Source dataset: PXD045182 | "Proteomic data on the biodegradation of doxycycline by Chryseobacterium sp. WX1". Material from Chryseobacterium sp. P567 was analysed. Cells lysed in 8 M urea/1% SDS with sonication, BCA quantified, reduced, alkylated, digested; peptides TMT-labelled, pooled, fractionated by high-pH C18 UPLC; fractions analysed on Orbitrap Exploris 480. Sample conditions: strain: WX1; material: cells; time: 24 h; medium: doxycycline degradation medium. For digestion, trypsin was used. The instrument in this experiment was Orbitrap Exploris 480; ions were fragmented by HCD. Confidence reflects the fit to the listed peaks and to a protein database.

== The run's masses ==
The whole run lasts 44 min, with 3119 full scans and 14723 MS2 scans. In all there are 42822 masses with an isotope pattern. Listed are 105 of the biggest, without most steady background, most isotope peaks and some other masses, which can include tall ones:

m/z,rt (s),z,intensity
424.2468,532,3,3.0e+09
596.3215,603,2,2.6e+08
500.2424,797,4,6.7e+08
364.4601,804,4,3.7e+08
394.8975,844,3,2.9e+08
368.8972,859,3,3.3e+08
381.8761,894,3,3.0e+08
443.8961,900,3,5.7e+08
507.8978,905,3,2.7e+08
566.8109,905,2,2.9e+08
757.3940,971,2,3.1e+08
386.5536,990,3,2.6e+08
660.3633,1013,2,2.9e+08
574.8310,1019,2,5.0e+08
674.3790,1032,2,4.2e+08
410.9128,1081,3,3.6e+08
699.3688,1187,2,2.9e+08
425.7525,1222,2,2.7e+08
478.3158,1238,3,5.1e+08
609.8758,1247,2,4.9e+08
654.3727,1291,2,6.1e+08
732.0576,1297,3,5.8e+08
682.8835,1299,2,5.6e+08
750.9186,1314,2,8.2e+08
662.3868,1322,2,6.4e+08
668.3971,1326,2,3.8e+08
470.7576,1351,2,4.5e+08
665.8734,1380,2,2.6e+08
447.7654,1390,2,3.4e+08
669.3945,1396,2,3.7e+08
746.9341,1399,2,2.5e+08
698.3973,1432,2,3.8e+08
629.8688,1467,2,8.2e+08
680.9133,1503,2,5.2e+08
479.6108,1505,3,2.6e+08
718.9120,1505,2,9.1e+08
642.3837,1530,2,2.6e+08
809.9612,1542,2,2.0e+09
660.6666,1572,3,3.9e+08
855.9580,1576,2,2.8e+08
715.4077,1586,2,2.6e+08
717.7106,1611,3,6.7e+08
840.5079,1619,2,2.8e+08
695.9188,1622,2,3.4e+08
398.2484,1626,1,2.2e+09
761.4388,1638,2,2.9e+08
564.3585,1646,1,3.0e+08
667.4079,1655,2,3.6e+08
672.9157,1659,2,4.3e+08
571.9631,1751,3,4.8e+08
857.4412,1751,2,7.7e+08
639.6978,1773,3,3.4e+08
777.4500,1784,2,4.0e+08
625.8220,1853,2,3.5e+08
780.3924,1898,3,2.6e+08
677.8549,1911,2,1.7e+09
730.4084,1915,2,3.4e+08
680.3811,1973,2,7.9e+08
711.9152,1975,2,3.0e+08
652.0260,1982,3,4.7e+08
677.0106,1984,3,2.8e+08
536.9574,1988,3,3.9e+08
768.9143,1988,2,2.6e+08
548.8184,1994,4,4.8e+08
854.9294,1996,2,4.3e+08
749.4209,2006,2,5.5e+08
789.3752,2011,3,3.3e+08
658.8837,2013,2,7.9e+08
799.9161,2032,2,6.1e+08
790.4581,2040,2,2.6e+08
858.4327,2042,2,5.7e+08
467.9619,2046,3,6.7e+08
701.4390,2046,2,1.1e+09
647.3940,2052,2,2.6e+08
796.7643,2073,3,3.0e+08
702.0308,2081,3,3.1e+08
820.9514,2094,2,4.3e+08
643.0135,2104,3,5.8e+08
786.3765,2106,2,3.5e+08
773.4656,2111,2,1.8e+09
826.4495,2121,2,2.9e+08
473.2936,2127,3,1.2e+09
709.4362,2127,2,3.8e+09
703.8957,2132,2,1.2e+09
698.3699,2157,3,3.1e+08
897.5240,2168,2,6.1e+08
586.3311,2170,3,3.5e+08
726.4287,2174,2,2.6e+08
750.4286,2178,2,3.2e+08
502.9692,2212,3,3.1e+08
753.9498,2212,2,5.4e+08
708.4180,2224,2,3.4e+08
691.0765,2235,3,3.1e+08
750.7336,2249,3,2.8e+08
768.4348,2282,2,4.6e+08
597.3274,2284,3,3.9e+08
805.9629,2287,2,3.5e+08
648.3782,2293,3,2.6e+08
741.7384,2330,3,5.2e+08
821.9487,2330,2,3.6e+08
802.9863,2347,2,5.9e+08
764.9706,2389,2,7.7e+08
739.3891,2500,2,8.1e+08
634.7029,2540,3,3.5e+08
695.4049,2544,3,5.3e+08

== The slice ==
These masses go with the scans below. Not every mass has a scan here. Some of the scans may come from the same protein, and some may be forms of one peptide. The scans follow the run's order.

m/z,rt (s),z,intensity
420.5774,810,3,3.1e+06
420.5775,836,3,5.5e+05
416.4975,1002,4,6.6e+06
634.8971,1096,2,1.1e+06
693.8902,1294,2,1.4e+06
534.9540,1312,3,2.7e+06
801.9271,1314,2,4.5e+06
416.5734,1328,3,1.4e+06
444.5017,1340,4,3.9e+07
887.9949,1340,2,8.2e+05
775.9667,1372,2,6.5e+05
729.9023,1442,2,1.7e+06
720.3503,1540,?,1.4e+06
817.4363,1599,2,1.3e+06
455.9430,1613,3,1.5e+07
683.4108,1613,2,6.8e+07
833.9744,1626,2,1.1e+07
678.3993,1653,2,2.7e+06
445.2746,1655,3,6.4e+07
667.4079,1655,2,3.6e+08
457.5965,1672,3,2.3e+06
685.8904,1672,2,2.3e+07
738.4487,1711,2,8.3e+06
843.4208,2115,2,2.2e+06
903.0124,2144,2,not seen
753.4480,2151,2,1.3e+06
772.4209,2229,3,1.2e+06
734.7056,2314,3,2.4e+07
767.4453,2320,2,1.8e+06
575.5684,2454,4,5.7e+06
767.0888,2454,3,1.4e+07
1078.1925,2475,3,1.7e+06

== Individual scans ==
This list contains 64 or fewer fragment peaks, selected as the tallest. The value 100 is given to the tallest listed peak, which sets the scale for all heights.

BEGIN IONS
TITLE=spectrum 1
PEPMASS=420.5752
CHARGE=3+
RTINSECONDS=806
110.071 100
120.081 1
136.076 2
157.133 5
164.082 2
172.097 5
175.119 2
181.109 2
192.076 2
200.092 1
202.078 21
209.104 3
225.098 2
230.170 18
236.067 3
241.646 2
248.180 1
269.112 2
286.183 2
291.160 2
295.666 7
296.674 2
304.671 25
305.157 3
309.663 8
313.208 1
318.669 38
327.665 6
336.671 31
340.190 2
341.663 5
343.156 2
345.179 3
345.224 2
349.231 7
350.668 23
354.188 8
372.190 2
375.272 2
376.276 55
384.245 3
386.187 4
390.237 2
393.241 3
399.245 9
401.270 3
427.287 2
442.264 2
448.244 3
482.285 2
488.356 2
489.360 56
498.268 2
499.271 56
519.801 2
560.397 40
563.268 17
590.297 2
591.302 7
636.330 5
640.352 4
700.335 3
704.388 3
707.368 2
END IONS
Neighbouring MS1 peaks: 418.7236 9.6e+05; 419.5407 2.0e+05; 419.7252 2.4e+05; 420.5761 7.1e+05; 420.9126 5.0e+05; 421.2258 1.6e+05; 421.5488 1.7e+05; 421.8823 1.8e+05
Identified fragments:
376.28	y1
489.36	y2
560.40	y3
349.23	y4^2+
442.26	y6^2+
448.24	b2
563.27	b3
700.34	b4
350.67	b4^2+
386.19	b5^2+
384.25	b2-64
499.27	b3-64
636.33	b4-64
341.66	b4-18^2+
707.37	b5-64
399.25	p-64^3+
181.11	internal HA-28
209.10	internal HA
110.07	imm H
230.17	cleaved tag
Peptide call: [TMT6plex]-M[Oxidation]ADHAIK[TMT6plex]
Assignment confidence: 0.90

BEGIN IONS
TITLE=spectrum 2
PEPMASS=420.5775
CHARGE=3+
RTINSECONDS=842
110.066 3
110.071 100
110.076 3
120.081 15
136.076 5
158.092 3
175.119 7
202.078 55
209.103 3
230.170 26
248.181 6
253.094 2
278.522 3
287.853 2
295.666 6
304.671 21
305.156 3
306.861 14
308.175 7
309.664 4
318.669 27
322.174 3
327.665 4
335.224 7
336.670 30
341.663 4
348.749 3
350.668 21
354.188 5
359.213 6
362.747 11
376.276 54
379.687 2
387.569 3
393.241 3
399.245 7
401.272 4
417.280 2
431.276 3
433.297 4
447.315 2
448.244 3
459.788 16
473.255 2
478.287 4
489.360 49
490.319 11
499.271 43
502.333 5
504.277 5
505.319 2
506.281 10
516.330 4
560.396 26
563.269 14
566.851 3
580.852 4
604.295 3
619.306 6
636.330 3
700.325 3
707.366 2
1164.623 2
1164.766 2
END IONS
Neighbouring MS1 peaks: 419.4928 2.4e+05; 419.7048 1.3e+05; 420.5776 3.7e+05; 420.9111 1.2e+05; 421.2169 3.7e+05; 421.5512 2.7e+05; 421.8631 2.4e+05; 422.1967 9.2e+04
The same precursor as scan 1. Shared peaks include that scan's b2, b3, b4, b4^2+, y1, y2 and y3.
Identified fragments:
376.28	y1
489.36	y2
560.40	y3
448.24	b2
563.27	b3
700.33	b4
350.67	b4^2+
499.27	b3-64
636.33	b4-64
341.66	b4-18^2+
707.37	b5-64
399.25	p-64^3+
110.07	imm H
230.17	cleaved tag
Peptide call: [TMT6plex]-M[Oxidation]ADHAIK[TMT6plex]
Assignment confidence: 0.95

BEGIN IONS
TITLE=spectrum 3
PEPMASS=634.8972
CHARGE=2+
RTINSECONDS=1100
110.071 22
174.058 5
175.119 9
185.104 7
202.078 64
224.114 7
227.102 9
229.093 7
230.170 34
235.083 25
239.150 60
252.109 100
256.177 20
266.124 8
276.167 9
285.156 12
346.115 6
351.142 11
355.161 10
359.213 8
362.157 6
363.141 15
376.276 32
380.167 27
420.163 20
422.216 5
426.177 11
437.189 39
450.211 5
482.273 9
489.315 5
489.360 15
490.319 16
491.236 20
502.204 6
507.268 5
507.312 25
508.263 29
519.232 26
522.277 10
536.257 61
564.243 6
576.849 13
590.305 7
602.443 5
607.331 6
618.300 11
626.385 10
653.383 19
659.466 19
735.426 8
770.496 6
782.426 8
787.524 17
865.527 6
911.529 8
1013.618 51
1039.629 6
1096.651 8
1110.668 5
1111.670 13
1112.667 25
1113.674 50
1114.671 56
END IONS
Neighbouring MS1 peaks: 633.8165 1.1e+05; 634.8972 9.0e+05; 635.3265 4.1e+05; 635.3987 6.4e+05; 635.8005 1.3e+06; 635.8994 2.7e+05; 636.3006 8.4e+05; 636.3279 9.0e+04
Identified fragments:
376.28	y1
489.36	y2
602.44	y3
659.47	y4
787.52	y5
1013.62	y7
507.31	y7^2+
256.18	b2
482.27	b4
770.50	y5-17
576.85	y8-17^2+
239.15	b2-17
626.39	p-17^2+
355.16	internal PEQ
230.17	cleaved tag
Peptide call: VRPEQGLLK[TMT6plex]
Assignment confidence: 0.99

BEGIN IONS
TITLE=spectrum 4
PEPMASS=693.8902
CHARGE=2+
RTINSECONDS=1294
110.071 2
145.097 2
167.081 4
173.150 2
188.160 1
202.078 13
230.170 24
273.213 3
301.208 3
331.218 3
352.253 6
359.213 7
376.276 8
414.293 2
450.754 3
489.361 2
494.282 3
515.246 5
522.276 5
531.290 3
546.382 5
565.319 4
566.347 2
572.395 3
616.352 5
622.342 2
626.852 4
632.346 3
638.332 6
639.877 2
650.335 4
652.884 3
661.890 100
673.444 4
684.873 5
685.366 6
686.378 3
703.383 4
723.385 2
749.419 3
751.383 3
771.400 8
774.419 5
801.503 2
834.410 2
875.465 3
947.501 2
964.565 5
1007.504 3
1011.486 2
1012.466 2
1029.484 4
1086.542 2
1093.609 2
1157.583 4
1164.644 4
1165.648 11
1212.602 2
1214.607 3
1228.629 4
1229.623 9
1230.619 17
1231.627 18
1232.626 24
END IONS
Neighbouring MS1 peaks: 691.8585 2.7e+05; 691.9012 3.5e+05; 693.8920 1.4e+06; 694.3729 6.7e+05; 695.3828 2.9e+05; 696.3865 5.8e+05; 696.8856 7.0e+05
Identified fragments:
376.28	y1
489.36	y2
359.21	b1
522.28	b2
650.34	b3
751.38	b4
572.40	y3-64
673.44	y4-64
801.50	y5-64
964.57	y6-64
947.50	b6-64
331.22	a1
494.28	a2
622.34	a3
723.39	a4
661.89	p-64^2+
230.17	cleaved tag
Peptide call: [TMT6plex]-EYQTM[Oxidation]LK[TMT6plex]
Assignment confidence: 0.90

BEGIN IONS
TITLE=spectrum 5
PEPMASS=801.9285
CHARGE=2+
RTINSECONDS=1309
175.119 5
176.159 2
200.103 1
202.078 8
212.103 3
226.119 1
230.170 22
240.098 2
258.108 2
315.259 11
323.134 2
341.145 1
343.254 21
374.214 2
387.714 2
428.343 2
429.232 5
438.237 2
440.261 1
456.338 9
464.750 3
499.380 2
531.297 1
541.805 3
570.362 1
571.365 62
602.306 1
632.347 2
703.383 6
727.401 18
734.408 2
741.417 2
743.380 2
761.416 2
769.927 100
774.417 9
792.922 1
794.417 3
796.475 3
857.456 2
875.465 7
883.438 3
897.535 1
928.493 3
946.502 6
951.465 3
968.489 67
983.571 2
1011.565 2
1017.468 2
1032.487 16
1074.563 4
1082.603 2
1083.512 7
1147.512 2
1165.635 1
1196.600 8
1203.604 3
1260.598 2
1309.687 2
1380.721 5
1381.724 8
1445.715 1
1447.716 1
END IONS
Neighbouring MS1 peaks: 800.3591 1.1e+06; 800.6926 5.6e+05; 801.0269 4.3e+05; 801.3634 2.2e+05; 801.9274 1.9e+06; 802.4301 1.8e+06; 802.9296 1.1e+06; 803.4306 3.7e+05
Identified fragments:
175.12	y1
374.21	y3
1032.49	y9
1147.51	y10
1260.60	y11
343.25	b1
456.34	b2
571.37	b3
796.48	b5
1011.57	b7
1082.60	b8
743.38	y7-64
968.49	y9-64
1083.51	y10-64
1196.60	y11-64
1165.64	b9-64
315.26	a1
428.34	a2
983.57	a7
769.93	p-64^2+
792.92	p-18^2+
341.15	internal DPQ
230.17	cleaved tag
Peptide call: [TMT6plex]-IIDPQTNAM[Oxidation]QAR
Assignment confidence: 0.99

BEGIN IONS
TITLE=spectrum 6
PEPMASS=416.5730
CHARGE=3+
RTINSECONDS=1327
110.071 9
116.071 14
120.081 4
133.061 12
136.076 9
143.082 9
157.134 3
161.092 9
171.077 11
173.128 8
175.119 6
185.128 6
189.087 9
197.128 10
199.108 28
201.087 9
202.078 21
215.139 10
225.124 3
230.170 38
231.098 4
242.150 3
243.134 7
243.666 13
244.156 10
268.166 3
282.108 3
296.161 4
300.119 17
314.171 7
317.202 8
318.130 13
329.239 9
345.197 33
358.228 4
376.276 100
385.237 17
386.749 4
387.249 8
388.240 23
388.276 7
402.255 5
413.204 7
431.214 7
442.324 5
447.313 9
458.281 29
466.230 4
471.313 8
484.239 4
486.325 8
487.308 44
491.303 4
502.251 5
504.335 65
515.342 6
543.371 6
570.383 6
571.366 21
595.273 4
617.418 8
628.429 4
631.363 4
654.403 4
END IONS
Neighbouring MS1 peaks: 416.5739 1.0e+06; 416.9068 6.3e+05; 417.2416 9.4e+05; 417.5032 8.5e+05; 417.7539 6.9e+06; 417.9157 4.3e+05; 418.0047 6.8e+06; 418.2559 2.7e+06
Identified fragments:
376.28	y1
504.34	y2
617.42	y3
189.09	b2
318.13	b3
431.21	b4
502.25	b5
486.33	y2-18
487.31	y2-17
244.16	y2-17^2+
171.08	b2-18
300.12	b3-18
413.20	b4-18
484.24	b5-18
161.09	a2
296.16	internal ELA-18
314.17	internal ELA
230.17	cleaved tag
Peptide call: STELAEIQK[TMT6plex]
Assignment confidence: 0.99

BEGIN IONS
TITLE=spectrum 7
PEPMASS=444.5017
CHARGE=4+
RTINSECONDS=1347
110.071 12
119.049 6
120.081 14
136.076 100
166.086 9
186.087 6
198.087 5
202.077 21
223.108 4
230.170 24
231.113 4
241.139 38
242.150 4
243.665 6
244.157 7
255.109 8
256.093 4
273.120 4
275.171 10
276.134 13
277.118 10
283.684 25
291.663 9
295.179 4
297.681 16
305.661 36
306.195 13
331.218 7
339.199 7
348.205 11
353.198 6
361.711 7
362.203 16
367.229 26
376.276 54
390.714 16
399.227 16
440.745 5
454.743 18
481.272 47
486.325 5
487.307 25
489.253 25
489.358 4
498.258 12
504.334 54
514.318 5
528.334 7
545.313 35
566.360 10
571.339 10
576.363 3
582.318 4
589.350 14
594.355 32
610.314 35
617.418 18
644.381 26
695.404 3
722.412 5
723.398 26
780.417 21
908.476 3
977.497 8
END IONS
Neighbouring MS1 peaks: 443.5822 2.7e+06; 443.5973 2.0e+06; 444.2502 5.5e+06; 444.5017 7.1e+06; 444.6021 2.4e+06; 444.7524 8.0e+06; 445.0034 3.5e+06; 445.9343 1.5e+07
Identified fragments:
376.28	y1
504.33	y2
617.42	y3
367.23	b1
481.27	b2
241.14	b2^2+
610.31	b3
305.66	b3^2+
723.40	b4
362.20	b4^2+
780.42	b5
390.71	b5^2+
908.48	b6
454.74	b6^2+
498.26	b7^2+
486.33	y2-18
487.31	y2-17
244.16	y2-17^2+
353.20	b4-18^2+
977.50	b7-18
489.25	b7-18^2+
582.32	a3
695.40	a4
186.09	internal GQ
242.15	internal LQ
255.11	internal GQS-18
273.12	internal GQS
110.07	imm H
136.08	imm Y
230.17	cleaved tag
Peptide call: [TMT6plex]-HNEIGQSYLQK[TMT6plex]
Assignment confidence: 0.99

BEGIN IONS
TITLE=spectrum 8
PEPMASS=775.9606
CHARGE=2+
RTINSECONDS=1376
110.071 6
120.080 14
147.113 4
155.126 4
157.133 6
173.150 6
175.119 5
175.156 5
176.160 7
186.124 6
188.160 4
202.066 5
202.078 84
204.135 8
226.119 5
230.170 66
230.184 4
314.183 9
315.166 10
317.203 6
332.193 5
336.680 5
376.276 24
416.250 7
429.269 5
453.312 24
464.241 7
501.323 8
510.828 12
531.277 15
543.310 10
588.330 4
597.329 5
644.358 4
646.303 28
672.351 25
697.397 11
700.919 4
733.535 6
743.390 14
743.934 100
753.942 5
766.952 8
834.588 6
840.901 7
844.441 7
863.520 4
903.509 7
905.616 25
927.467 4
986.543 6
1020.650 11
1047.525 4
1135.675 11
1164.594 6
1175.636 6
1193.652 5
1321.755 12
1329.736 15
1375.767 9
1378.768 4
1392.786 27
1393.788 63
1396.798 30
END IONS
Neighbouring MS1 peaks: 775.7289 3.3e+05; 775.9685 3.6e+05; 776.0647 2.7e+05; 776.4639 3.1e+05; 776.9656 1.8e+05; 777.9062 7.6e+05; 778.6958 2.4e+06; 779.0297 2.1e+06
Identified fragments:
376.28	y1
733.54	y2
834.59	y3
905.62	y4
453.31	y4^2+
1020.65	y5
510.83	y5^2+
1135.68	y6
416.25	b1
531.28	b2
646.30	b3
1175.64	b6
588.33	b6^2+
766.95	p-18^2+
230.17	cleaved tag
Peptide call: [TMT6plex]-WDDATK[TMT6plex]K[TMT6plex]
Assignment confidence: 0.99

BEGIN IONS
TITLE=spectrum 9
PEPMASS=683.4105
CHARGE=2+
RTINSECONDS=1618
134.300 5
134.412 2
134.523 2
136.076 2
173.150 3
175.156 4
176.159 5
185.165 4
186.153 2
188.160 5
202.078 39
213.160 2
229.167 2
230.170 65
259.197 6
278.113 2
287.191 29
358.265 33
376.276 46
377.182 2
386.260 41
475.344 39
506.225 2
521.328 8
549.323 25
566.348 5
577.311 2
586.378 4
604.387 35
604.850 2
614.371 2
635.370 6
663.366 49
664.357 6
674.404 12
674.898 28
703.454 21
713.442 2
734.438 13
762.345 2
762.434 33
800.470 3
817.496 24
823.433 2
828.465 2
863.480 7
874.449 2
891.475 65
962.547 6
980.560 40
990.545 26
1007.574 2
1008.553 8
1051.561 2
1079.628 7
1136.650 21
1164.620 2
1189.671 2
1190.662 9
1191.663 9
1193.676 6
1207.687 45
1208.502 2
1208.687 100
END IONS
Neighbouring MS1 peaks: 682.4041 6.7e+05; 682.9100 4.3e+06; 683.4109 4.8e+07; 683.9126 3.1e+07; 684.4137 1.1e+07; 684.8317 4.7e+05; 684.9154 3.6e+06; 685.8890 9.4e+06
Identified fragments:
376.28	y1
475.34	y2
604.39	y3
703.45	y4
817.50	y5
980.56	y6
1079.63	y7
287.19	b1
386.26	b2
549.32	b3
663.37	b4
762.43	b5
891.48	b6
990.55	b7
586.38	y3-18
800.47	y5-17
962.55	y6-18
874.45	b6-17
259.20	a1
358.27	a2
521.33	a3
635.37	a4
734.44	a5
863.48	a6
674.40	p-18^2+
674.90	p-17^2+
278.11	internal YN
377.18	internal VYN
506.23	internal YNVE
136.08	imm Y
230.17	cleaved tag
Peptide call: [TMT6plex]-GVYNVEVK[TMT6plex]
Assignment confidence: 0.99

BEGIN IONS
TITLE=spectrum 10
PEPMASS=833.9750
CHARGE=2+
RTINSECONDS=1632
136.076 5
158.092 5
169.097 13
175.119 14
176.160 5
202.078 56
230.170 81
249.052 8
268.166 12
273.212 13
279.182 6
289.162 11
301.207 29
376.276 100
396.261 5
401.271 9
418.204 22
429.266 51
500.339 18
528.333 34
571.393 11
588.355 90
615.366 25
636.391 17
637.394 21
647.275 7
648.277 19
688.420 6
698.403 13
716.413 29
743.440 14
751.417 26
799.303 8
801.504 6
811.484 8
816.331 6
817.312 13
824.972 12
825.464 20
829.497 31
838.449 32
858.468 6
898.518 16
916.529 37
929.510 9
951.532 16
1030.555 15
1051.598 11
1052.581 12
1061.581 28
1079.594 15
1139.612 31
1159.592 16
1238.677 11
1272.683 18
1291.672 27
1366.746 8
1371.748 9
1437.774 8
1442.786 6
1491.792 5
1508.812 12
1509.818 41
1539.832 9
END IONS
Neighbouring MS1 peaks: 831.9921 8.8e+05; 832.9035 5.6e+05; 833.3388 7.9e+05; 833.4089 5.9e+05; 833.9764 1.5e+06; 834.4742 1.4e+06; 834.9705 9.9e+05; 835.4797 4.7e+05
Identified fragments:
376.28	y1
588.36	y3
751.42	y4
838.45	y5
951.53	y6
1052.58	y7
1139.61	y8
1238.68	y9
1366.75	y10
301.21	b1
429.27	b2
528.33	b3
615.37	b4
716.41	b5
829.50	b6
916.53	b7
1079.59	b8
1291.67	b10
698.40	b5-18
811.48	b6-18
898.52	b7-18
1061.58	b8-18
273.21	a1
401.27	a2
500.34	a3
688.42	a5
801.50	a6
1051.60	a8
824.97	p-18^2+
825.46	p-17^2+
136.08	imm Y
230.17	cleaved tag
Peptide call: [TMT6plex]-AQVSTLSYPDK[TMT6plex]
Assignment confidence: 0.99

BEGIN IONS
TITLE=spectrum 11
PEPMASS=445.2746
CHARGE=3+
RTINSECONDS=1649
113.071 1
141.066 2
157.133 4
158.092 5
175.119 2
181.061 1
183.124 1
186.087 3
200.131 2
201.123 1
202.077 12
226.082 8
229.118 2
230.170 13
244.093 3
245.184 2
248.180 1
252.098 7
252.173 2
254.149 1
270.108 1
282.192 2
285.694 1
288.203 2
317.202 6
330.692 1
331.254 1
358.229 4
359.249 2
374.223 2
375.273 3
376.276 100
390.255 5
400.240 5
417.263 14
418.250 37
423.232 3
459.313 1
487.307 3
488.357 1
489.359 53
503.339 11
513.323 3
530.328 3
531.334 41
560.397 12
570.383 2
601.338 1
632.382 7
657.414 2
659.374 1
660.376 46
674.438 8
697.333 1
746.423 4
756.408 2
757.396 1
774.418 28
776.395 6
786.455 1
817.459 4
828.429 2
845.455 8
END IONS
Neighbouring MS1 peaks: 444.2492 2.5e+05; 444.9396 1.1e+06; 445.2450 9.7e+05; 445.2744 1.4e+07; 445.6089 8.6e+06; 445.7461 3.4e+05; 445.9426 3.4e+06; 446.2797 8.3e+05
Identified fragments:
376.28	y1
489.36	y2
245.18	y2^2+
560.40	y3
674.44	y4
317.20	b1
418.25	b2
531.33	b3
660.38	b4
774.42	b5
845.46	b6
359.25	y1-17
657.41	y4-17
786.46	y5-17
400.24	b2-18
513.32	b3-18
756.41	b5-18
757.40	b5-17
828.43	b6-17
390.26	a2
503.34	a3
632.38	a4
746.42	a5
817.46	a6
158.09	internal NA-28
186.09	internal NA
226.08	internal EN-18
244.09	internal EN
230.17	cleaved tag
Peptide call: [TMT6plex]-STIENALK[TMT6plex]
Assignment confidence: 0.98

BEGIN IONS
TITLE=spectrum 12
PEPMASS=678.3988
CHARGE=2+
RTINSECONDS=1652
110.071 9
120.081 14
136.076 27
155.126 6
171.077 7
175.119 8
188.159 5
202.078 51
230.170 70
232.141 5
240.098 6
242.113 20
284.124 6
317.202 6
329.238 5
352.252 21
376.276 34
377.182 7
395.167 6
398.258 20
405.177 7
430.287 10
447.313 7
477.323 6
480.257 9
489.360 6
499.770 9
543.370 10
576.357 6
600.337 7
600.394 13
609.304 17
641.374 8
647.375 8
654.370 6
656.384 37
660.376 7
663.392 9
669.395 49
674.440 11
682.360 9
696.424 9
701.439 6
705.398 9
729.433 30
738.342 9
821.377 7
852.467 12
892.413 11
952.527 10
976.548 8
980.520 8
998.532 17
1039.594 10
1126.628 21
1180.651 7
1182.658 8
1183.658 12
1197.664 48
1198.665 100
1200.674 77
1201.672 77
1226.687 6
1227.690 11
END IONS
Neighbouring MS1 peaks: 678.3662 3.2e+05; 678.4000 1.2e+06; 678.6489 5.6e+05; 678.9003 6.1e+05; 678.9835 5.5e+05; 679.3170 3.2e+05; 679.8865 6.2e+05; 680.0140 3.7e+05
Identified fragments:
376.28	y1
489.36	y2
674.44	y4
1039.59	y7
317.20	b1
682.36	b4
980.52	b7
543.37	y3-17
952.53	a7
669.40	p-18^2+
230.17	cleaved tag
Peptide call: [TMT6plex]-STIENALK[TMT6plex] with a sodium ion in place of a proton (+21.982 Da) (unlocalised)
Assignment confidence: 0.40

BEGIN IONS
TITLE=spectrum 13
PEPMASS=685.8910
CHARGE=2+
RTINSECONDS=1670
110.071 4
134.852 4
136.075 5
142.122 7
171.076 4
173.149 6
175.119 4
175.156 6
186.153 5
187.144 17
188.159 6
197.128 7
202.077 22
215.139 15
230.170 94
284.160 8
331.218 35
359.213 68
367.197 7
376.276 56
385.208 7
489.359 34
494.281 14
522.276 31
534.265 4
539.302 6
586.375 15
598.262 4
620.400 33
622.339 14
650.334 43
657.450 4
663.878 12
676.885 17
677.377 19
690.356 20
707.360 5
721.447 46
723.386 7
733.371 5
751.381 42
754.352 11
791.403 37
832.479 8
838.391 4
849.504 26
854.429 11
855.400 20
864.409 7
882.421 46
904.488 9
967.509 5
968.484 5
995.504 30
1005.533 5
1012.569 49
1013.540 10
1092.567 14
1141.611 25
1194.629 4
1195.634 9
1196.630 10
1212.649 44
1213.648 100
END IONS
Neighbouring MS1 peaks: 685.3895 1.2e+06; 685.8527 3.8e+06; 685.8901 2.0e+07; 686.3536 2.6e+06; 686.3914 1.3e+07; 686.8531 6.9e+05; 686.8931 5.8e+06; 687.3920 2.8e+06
Compared with scan 4, the neutral mass is about 16.00 Da lighter. Recurring here: scan 4's b1, b2, b3, b4, y1 and y2.
Identified fragments:
376.28	y1
489.36	y2
620.40	y3
721.45	y4
849.50	y5
1012.57	y6
359.21	b1
522.28	b2
650.33	b3
751.38	b4
882.42	b5
995.50	b6
832.48	y5-17
733.37	b4-18
864.41	b5-18
331.22	a1
494.28	a2
622.34	a3
723.39	a4
854.43	a5
967.51	a6
676.89	p-18^2+
677.38	p-17^2+
136.08	imm Y
230.17	cleaved tag
Peptide call: [TMT6plex]-EYQTMLK[TMT6plex]
Assignment confidence: 0.99

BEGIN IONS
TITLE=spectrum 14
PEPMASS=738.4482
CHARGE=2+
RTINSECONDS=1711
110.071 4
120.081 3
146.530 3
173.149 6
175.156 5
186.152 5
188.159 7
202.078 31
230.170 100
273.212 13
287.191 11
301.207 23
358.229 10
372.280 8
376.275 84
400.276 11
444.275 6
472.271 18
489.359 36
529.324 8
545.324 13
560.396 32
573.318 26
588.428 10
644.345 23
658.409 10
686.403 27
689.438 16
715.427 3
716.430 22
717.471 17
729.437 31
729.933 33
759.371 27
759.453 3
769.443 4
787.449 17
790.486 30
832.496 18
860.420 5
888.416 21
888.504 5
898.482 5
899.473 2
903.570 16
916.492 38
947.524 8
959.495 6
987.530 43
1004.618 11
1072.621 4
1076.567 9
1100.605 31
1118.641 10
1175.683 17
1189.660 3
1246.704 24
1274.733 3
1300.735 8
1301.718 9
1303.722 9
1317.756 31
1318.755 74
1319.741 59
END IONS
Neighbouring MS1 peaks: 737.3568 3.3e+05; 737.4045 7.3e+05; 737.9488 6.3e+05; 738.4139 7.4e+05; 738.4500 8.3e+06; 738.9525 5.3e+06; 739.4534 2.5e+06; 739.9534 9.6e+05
Identified fragments:
376.28	y1
489.36	y2
560.40	y3
689.44	y4
790.49	y5
903.57	y6
1004.62	y7
1175.68	y9
301.21	b1
358.23	b2
472.27	b3
573.32	b4
686.40	b5
787.45	b6
916.49	b7
987.53	b8
1100.61	b9
769.44	b6-18
898.48	b7-18
899.47	b7-17
273.21	a1
444.28	a3
545.32	a4
658.41	a5
759.45	a6
888.50	a7
1072.62	a9
729.44	p-18^2+
729.93	p-17^2+
230.17	cleaved tag
Peptide call: [TMT6plex]-AGNTLTEAIK[TMT6plex]
Assignment confidence: 0.99
Probable co-eluting peptide: [TMT6plex]-GIEDDEVLK[TMT6plex], 2+, precursor 738.42. Ions: b2 400.28, y3 588.43, b4 644.35, y4 717.47, b5 759.37, y5 832.50, b6 888.42, y6 947.52, y7 1076.57

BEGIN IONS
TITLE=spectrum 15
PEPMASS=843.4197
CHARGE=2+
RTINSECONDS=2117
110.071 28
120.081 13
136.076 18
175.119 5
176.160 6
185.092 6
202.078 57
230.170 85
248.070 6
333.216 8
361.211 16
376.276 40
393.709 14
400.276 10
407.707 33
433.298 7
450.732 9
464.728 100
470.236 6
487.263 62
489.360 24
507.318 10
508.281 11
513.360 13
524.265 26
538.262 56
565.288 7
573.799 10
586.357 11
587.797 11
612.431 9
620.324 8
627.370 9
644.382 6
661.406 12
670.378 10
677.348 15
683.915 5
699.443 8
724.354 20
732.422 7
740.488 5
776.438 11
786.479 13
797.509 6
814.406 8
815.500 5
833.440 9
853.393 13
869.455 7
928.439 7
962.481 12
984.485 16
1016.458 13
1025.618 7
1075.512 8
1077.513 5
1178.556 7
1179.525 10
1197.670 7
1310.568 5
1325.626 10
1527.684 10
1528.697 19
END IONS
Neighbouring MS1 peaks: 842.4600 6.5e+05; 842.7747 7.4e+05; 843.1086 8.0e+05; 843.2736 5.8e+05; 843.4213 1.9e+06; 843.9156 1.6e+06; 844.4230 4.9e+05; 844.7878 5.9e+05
Identified fragments:
376.28	y1
507.32	y2
670.38	y3
833.44	y4
962.48	y5
1077.51	y6
1178.56	y7
1325.63	y8
361.21	b1
508.28	b2
724.35	b4
853.39	b5
1016.46	b6
1179.53	b7
1310.57	b8
333.22	a1
120.08	imm F
136.08	imm Y
230.17	cleaved tag
Peptide call: [TMT6plex]-MFTDEYYMK[TMT6plex]
Assignment confidence: 0.99

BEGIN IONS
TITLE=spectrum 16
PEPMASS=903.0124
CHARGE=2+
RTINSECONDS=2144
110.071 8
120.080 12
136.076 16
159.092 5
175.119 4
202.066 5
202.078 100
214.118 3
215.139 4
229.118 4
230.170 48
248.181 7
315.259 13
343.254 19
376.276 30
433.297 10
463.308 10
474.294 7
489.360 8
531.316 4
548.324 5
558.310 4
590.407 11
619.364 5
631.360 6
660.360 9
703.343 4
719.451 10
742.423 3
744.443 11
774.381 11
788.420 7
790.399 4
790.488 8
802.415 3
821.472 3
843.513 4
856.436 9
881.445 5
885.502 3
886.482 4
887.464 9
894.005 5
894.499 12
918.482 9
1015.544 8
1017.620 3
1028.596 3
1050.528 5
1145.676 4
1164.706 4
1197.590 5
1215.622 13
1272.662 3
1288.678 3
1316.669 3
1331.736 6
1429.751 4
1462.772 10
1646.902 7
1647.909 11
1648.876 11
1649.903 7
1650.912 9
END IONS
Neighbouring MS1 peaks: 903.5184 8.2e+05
Identified fragments:
376.28	y1
489.36	y2
590.41	y3
719.45	y4
790.49	y5
1017.62	y7
1145.68	y8
1331.74	y10
1462.77	y11
343.25	b1
474.29	b2
531.32	b3
660.36	b4
788.42	b5
1015.54	b7
1215.62	b9
1316.67	b10
1429.75	b11
315.26	a1
1288.68	a10
894.01	p-18^2+
894.50	p-17^2+
230.17	cleaved tag
Peptide call: [TMT6plex]-IMGEQNLAETLK[TMT6plex]
Assignment confidence: 0.99

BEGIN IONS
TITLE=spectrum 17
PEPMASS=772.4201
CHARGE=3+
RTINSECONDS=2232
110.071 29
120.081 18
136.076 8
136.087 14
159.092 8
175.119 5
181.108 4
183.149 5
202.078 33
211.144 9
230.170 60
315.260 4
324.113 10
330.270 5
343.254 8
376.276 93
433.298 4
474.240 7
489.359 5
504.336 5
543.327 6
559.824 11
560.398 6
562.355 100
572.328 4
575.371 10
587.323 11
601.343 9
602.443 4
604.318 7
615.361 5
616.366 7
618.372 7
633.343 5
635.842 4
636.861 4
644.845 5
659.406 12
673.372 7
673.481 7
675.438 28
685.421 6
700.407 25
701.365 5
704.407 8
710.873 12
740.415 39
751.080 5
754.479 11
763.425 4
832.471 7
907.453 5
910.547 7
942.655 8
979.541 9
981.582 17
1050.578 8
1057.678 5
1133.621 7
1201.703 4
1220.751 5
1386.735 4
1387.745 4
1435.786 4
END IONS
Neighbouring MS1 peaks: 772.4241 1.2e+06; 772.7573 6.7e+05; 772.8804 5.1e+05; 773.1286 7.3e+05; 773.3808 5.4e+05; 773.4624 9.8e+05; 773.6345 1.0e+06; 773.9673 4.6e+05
Identified fragments:
376.28	y1
504.34	y2
575.37	y3
832.47	y5
979.54	y6
1050.58	y7
474.24	b2
587.32	b3
700.41	b4
910.55	b6
981.58	b7
559.82	b8^2+
633.34	b9^2+
1133.62	y8-64
110.07	imm H
120.08	imm F
230.17	cleaved tag
Peptide call: [TMT6plex]-EDIIPIAHM[Oxidation]AFQEAQK[TMT6plex]
Assignment confidence: 0.99

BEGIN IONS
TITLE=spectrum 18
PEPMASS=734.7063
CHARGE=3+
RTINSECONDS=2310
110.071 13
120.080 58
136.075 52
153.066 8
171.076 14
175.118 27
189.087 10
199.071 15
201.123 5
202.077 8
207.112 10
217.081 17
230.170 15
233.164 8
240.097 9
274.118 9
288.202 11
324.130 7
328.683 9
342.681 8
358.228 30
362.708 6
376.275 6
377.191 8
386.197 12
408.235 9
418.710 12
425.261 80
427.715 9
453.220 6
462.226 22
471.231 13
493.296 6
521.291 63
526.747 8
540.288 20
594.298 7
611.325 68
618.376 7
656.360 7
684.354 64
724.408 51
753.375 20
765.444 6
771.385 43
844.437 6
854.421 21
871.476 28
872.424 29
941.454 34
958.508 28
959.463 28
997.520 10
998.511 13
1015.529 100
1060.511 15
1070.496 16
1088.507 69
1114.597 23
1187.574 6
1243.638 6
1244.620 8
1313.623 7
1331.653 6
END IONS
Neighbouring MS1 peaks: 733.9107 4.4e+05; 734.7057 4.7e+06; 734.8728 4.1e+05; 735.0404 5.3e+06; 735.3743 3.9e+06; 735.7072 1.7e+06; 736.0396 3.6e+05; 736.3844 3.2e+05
Identified fragments:
175.12	y1
288.20	y2
425.26	y3
540.29	y4
611.33	y5
724.41	y6
362.71	y6^2+
871.48	y7
958.51	y8
1015.53	y9
1114.60	y10
1243.64	y11
358.23	b1
521.29	b2
684.35	b3
771.39	b4
959.46	b6
1088.51	b7
1187.57	b8
408.24	y3-17
594.30	y5-17
997.52	y9-18
998.51	y9-17
753.38	b4-18
854.42	b5-18
941.45	b6-18
1070.50	b7-18
1313.62	b10-18
493.30	a2
656.36	a3
1060.51	a7
171.08	internal ST-18
189.09	internal ST
199.07	internal SE-18
217.08	internal SE
324.13	internal ADH
110.07	imm H
120.08	imm F
136.08	imm Y
230.17	cleaved tag
Peptide call: [TMT6plex]-QYYSTSEVGSFIADHIR
Assignment confidence: 0.99

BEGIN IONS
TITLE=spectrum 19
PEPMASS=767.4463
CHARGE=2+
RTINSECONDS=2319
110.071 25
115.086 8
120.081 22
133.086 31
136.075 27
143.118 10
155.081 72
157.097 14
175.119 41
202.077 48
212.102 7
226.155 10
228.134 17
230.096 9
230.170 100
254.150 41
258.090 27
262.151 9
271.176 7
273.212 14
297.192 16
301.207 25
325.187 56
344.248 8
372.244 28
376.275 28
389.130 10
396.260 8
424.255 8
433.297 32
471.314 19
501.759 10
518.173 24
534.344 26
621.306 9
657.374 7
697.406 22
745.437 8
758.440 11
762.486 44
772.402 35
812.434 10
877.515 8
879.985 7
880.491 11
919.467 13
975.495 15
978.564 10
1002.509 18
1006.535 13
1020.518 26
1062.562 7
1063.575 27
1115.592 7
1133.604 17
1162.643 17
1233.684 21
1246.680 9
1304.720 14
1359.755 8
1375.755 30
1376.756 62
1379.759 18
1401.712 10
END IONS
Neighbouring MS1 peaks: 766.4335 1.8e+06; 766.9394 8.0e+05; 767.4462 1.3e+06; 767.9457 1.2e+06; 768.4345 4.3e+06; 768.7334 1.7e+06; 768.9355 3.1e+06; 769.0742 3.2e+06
Identified fragments:
175.12	y1
762.49	y6
877.52	y7
1063.58	y9
1162.64	y10
1233.68	y11
301.21	b1
372.24	b2
471.31	b3
657.37	b5
772.40	b6
919.47	b7
1020.52	b8
1133.60	b9
1246.68	b10
271.18	y2-17
1002.51	b8-18
1115.59	b9-18
273.21	a1
344.25	a2
758.44	p-18^2+
228.13	internal AVG
120.08	imm F
230.17	cleaved tag
Peptide call: [TMT6plex]-AAVGEDFTIIIR
Assignment confidence: 0.50
Not ruled out: [TMT6plex]-AAVGEDFTIILR, 0.50

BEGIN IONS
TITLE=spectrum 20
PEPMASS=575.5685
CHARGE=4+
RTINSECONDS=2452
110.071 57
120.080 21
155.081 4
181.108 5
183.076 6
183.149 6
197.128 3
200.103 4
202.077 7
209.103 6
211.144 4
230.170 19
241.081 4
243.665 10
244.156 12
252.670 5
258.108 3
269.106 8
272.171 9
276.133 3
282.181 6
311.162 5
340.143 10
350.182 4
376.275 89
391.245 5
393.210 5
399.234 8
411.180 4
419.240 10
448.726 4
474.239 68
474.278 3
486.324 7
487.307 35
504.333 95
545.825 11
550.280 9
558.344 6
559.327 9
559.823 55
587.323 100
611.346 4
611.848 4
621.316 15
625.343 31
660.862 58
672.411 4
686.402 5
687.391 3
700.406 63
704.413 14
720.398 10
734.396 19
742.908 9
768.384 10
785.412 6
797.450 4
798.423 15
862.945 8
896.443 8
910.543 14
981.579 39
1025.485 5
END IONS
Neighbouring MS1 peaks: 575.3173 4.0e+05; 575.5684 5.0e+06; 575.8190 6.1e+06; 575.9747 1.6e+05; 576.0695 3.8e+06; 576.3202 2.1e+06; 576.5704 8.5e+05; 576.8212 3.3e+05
Compared with scan 17, the neutral mass is about 15.99 Da lighter. The peaks in common include that scan's b2, b3, b4, b6, b7, b8^2+, y1 and y2. Moved by the same mass, divided by the ion's charge: scan 17's b9^2+ to 625.34.
Identified fragments:
376.28	y1
504.33	y2
252.67	y2^2+
704.41	y4
474.24	b2
587.32	b3
700.41	b4
910.54	b6
981.58	b7
559.82	b8^2+
625.34	b9^2+
660.86	b10^2+
734.40	b11^2+
798.42	b12^2+
862.95	b13^2+
486.32	y2-18
487.31	y2-17
244.16	y2-17^2+
558.34	y3-17
686.40	y4-18
687.39	y4-17
559.33	a3
672.41	a4
181.11	internal AH-28
183.15	internal IP-28
200.10	internal AQ
209.10	internal AH
211.14	internal IP
258.11	internal QE
269.11	internal HM
276.13	internal FQ
282.18	internal PIA
340.14	internal AHM
411.18	internal AHMA
419.24	internal PIAH
550.28	internal PIAHM
621.32	internal PIAHMA
110.07	imm H
120.08	imm F
230.17	cleaved tag
Peptide call: [TMT6plex]-EDIIPIAHMAFQEAQK[TMT6plex]
Assignment confidence: 0.99

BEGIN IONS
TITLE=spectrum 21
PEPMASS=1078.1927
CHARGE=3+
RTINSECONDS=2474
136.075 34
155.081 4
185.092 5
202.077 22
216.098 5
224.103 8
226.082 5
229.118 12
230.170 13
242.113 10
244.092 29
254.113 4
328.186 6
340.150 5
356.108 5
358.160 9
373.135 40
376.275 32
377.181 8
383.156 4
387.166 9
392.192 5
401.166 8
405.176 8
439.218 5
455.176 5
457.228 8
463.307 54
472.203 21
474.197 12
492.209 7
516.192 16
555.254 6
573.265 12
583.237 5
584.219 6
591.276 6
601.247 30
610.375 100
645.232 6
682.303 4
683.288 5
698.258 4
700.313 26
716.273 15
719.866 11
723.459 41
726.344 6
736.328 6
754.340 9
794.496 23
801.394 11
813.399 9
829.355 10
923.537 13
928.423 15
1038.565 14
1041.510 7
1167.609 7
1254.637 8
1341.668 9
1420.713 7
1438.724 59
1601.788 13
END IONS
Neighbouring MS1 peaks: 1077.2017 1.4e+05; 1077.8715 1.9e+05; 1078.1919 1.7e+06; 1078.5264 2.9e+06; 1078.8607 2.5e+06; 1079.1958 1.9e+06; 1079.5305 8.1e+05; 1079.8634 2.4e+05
Identified fragments:
376.28	y1
463.31	y2
610.38	y3
723.46	y4
794.50	y5
923.54	y6
1038.57	y7
1167.61	y8
1254.64	y9
1341.67	y10
1438.72	y11
719.87	y11^2+
1601.79	y12
801.39	y12^2+
244.09	b2
373.14	b3
472.20	b4
601.25	b5
700.31	b6
813.40	b7
928.42	b8
1041.51	b9
1420.71	y11-18
226.08	b2-18
356.11	b3-17
455.18	b4-17
583.24	b5-18
584.22	b5-17
682.30	b6-18
683.29	b6-17
216.10	a2
155.08	internal PG
185.09	internal PS
224.10	internal PGS-18
229.12	internal EV
242.11	internal PGS
328.19	internal VEV
340.15	internal EEV-18
358.16	internal EEV
401.17	internal PSSE
405.18	internal PGSY
457.23	internal EVEV
492.21	internal PGSYS
516.19	internal PSSED
591.28	internal PGSYSV
645.23	internal PSSEDE
136.08	imm Y
230.17	cleaved tag
Peptide call: NEEVEVIDLPGSYSVYPSSEDEAIFSK[TMT6plex]
Assignment confidence: 0.99

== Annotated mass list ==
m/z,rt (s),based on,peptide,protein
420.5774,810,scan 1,[TMT6plex]-M[Oxidation]ADHAIK[TMT6plex],ATP-dependent Clp protease ATP-binding subunit (A0AAD1DXE3)
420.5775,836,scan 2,[TMT6plex]-M[Oxidation]ADHAIK[TMT6plex],ATP-dependent Clp protease ATP-binding subunit (A0AAD1DXE3)
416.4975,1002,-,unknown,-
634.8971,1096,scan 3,VRPEQGLLK[TMT6plex],leuB
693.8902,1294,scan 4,[TMT6plex]-EYQTM[Oxidation]LK[TMT6plex],ATP-dependent Clp protease ATP-binding subunit (A0AAD1DXE3)
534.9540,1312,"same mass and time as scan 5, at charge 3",[TMT6plex]-IIDPQTNAM[Oxidation]QAR,Efflux RND transporter periplasmic adaptor subunit (A0AAD0YX19)
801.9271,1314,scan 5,[TMT6plex]-IIDPQTNAM[Oxidation]QAR,Efflux RND transporter periplasmic adaptor subunit (A0AAD0YX19)
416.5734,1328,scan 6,STELAEIQK[TMT6plex],Efflux RND transporter periplasmic adaptor subunit (A0AAD0YX19)
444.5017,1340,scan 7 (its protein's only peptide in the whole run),[TMT6plex]-HNEIGQSYLQK[TMT6plex],Polyprenyl synthetase family protein (A0A4U8W1I2) (rests on one peptide)
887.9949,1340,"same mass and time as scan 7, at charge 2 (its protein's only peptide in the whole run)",[TMT6plex]-HNEIGQSYLQK[TMT6plex],Polyprenyl synthetase family protein (A0A4U8W1I2) (rests on one peptide)
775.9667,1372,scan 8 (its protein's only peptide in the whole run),[TMT6plex]-WDDATK[TMT6plex]K[TMT6plex],N-acetylmuramoyl-L-alanine amidase (A0A0N0ZW36) (rests on one peptide)
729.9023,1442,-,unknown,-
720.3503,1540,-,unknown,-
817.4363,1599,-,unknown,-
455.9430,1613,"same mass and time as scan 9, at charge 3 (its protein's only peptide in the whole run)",[TMT6plex]-GVYNVEVK[TMT6plex],M1 family peptidase (A0A411DSI4) (rests on one peptide)
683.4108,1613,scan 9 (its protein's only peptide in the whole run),[TMT6plex]-GVYNVEVK[TMT6plex],M1 family peptidase (A0A411DSI4) (rests on one peptide)
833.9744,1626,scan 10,[TMT6plex]-AQVSTLSYPDK[TMT6plex],Efflux RND transporter periplasmic adaptor subunit (A0AAD0YX19)
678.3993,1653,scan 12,[TMT6plex]-STIENALK[TMT6plex] with a sodium ion in place of a proton (+21.982 Da) (unlocalised) (only a guess),"ATP-dependent Clp protease ATP-binding subunit (A0AAD1DXE3), if the peptide is right"
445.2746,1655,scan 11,[TMT6plex]-STIENALK[TMT6plex],ATP-dependent Clp protease ATP-binding subunit (A0AAD1DXE3)
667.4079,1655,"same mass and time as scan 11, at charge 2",[TMT6plex]-STIENALK[TMT6plex],ATP-dependent Clp protease ATP-binding subunit (A0AAD1DXE3)
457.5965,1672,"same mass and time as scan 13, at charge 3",[TMT6plex]-EYQTMLK[TMT6plex],ATP-dependent Clp protease ATP-binding subunit (A0AAD1DXE3)
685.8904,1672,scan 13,[TMT6plex]-EYQTMLK[TMT6plex],ATP-dependent Clp protease ATP-binding subunit (A0AAD1DXE3)
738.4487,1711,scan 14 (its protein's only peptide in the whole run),[TMT6plex]-AGNTLTEAIK[TMT6plex],bshC (rests on one peptide)
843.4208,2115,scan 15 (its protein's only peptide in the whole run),[TMT6plex]-MFTDEYYMK[TMT6plex],tadA (rests on one peptide)
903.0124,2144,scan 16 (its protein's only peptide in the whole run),[TMT6plex]-IMGEQNLAETLK[TMT6plex],M1 family peptidase (A0AAD0YXY1) (rests on one peptide)
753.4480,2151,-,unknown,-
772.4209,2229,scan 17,[TMT6plex]-EDIIPIAHM[Oxidation]AFQEAQK[TMT6plex],leuB
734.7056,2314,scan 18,[TMT6plex]-QYYSTSEVGSFIADHIR,leuB
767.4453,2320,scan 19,[TMT6plex]-AAVGEDFTIIIR (I or L uncertain),NADH:flavin oxidoreductase (A0A411DMD2)
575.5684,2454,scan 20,[TMT6plex]-EDIIPIAHMAFQEAQK[TMT6plex],leuB
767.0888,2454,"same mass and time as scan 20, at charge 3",[TMT6plex]-EDIIPIAHMAFQEAQK[TMT6plex],leuB
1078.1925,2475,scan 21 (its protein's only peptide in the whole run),NEEVEVIDLPGSYSVYPSSEDEAIFSK[TMT6plex],feoB (rests on one peptide)

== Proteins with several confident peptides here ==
- Scans 1, 2, 4, 11 and 13: 3 peptides of ATP-dependent Clp protease ATP-binding subunit (EG352_15105, A0AAD1DXE3, Chryseobacterium indologenes). These scans cover residues 85-91, 139-145 and 711-718 of its 845 residues. Scan 12 may belong here too.
- Scans 3, 17, 18 and 20: 3 peptides of 3-isopropylmalate dehydrogenase (leuB, A0A411DMT0, Chryseobacterium indologenes). These scans cover residues 90-98, 167-182 and 338-354 of its 374 residues.
- Scans 5, 6 and 10: 3 peptides of Efflux RND transporter periplasmic adaptor subunit (EG352_12340, A0AAD0YX19, Chryseobacterium indologenes). These scans cover residues 102-110, 233-243 and 255-266 of its 361 residues.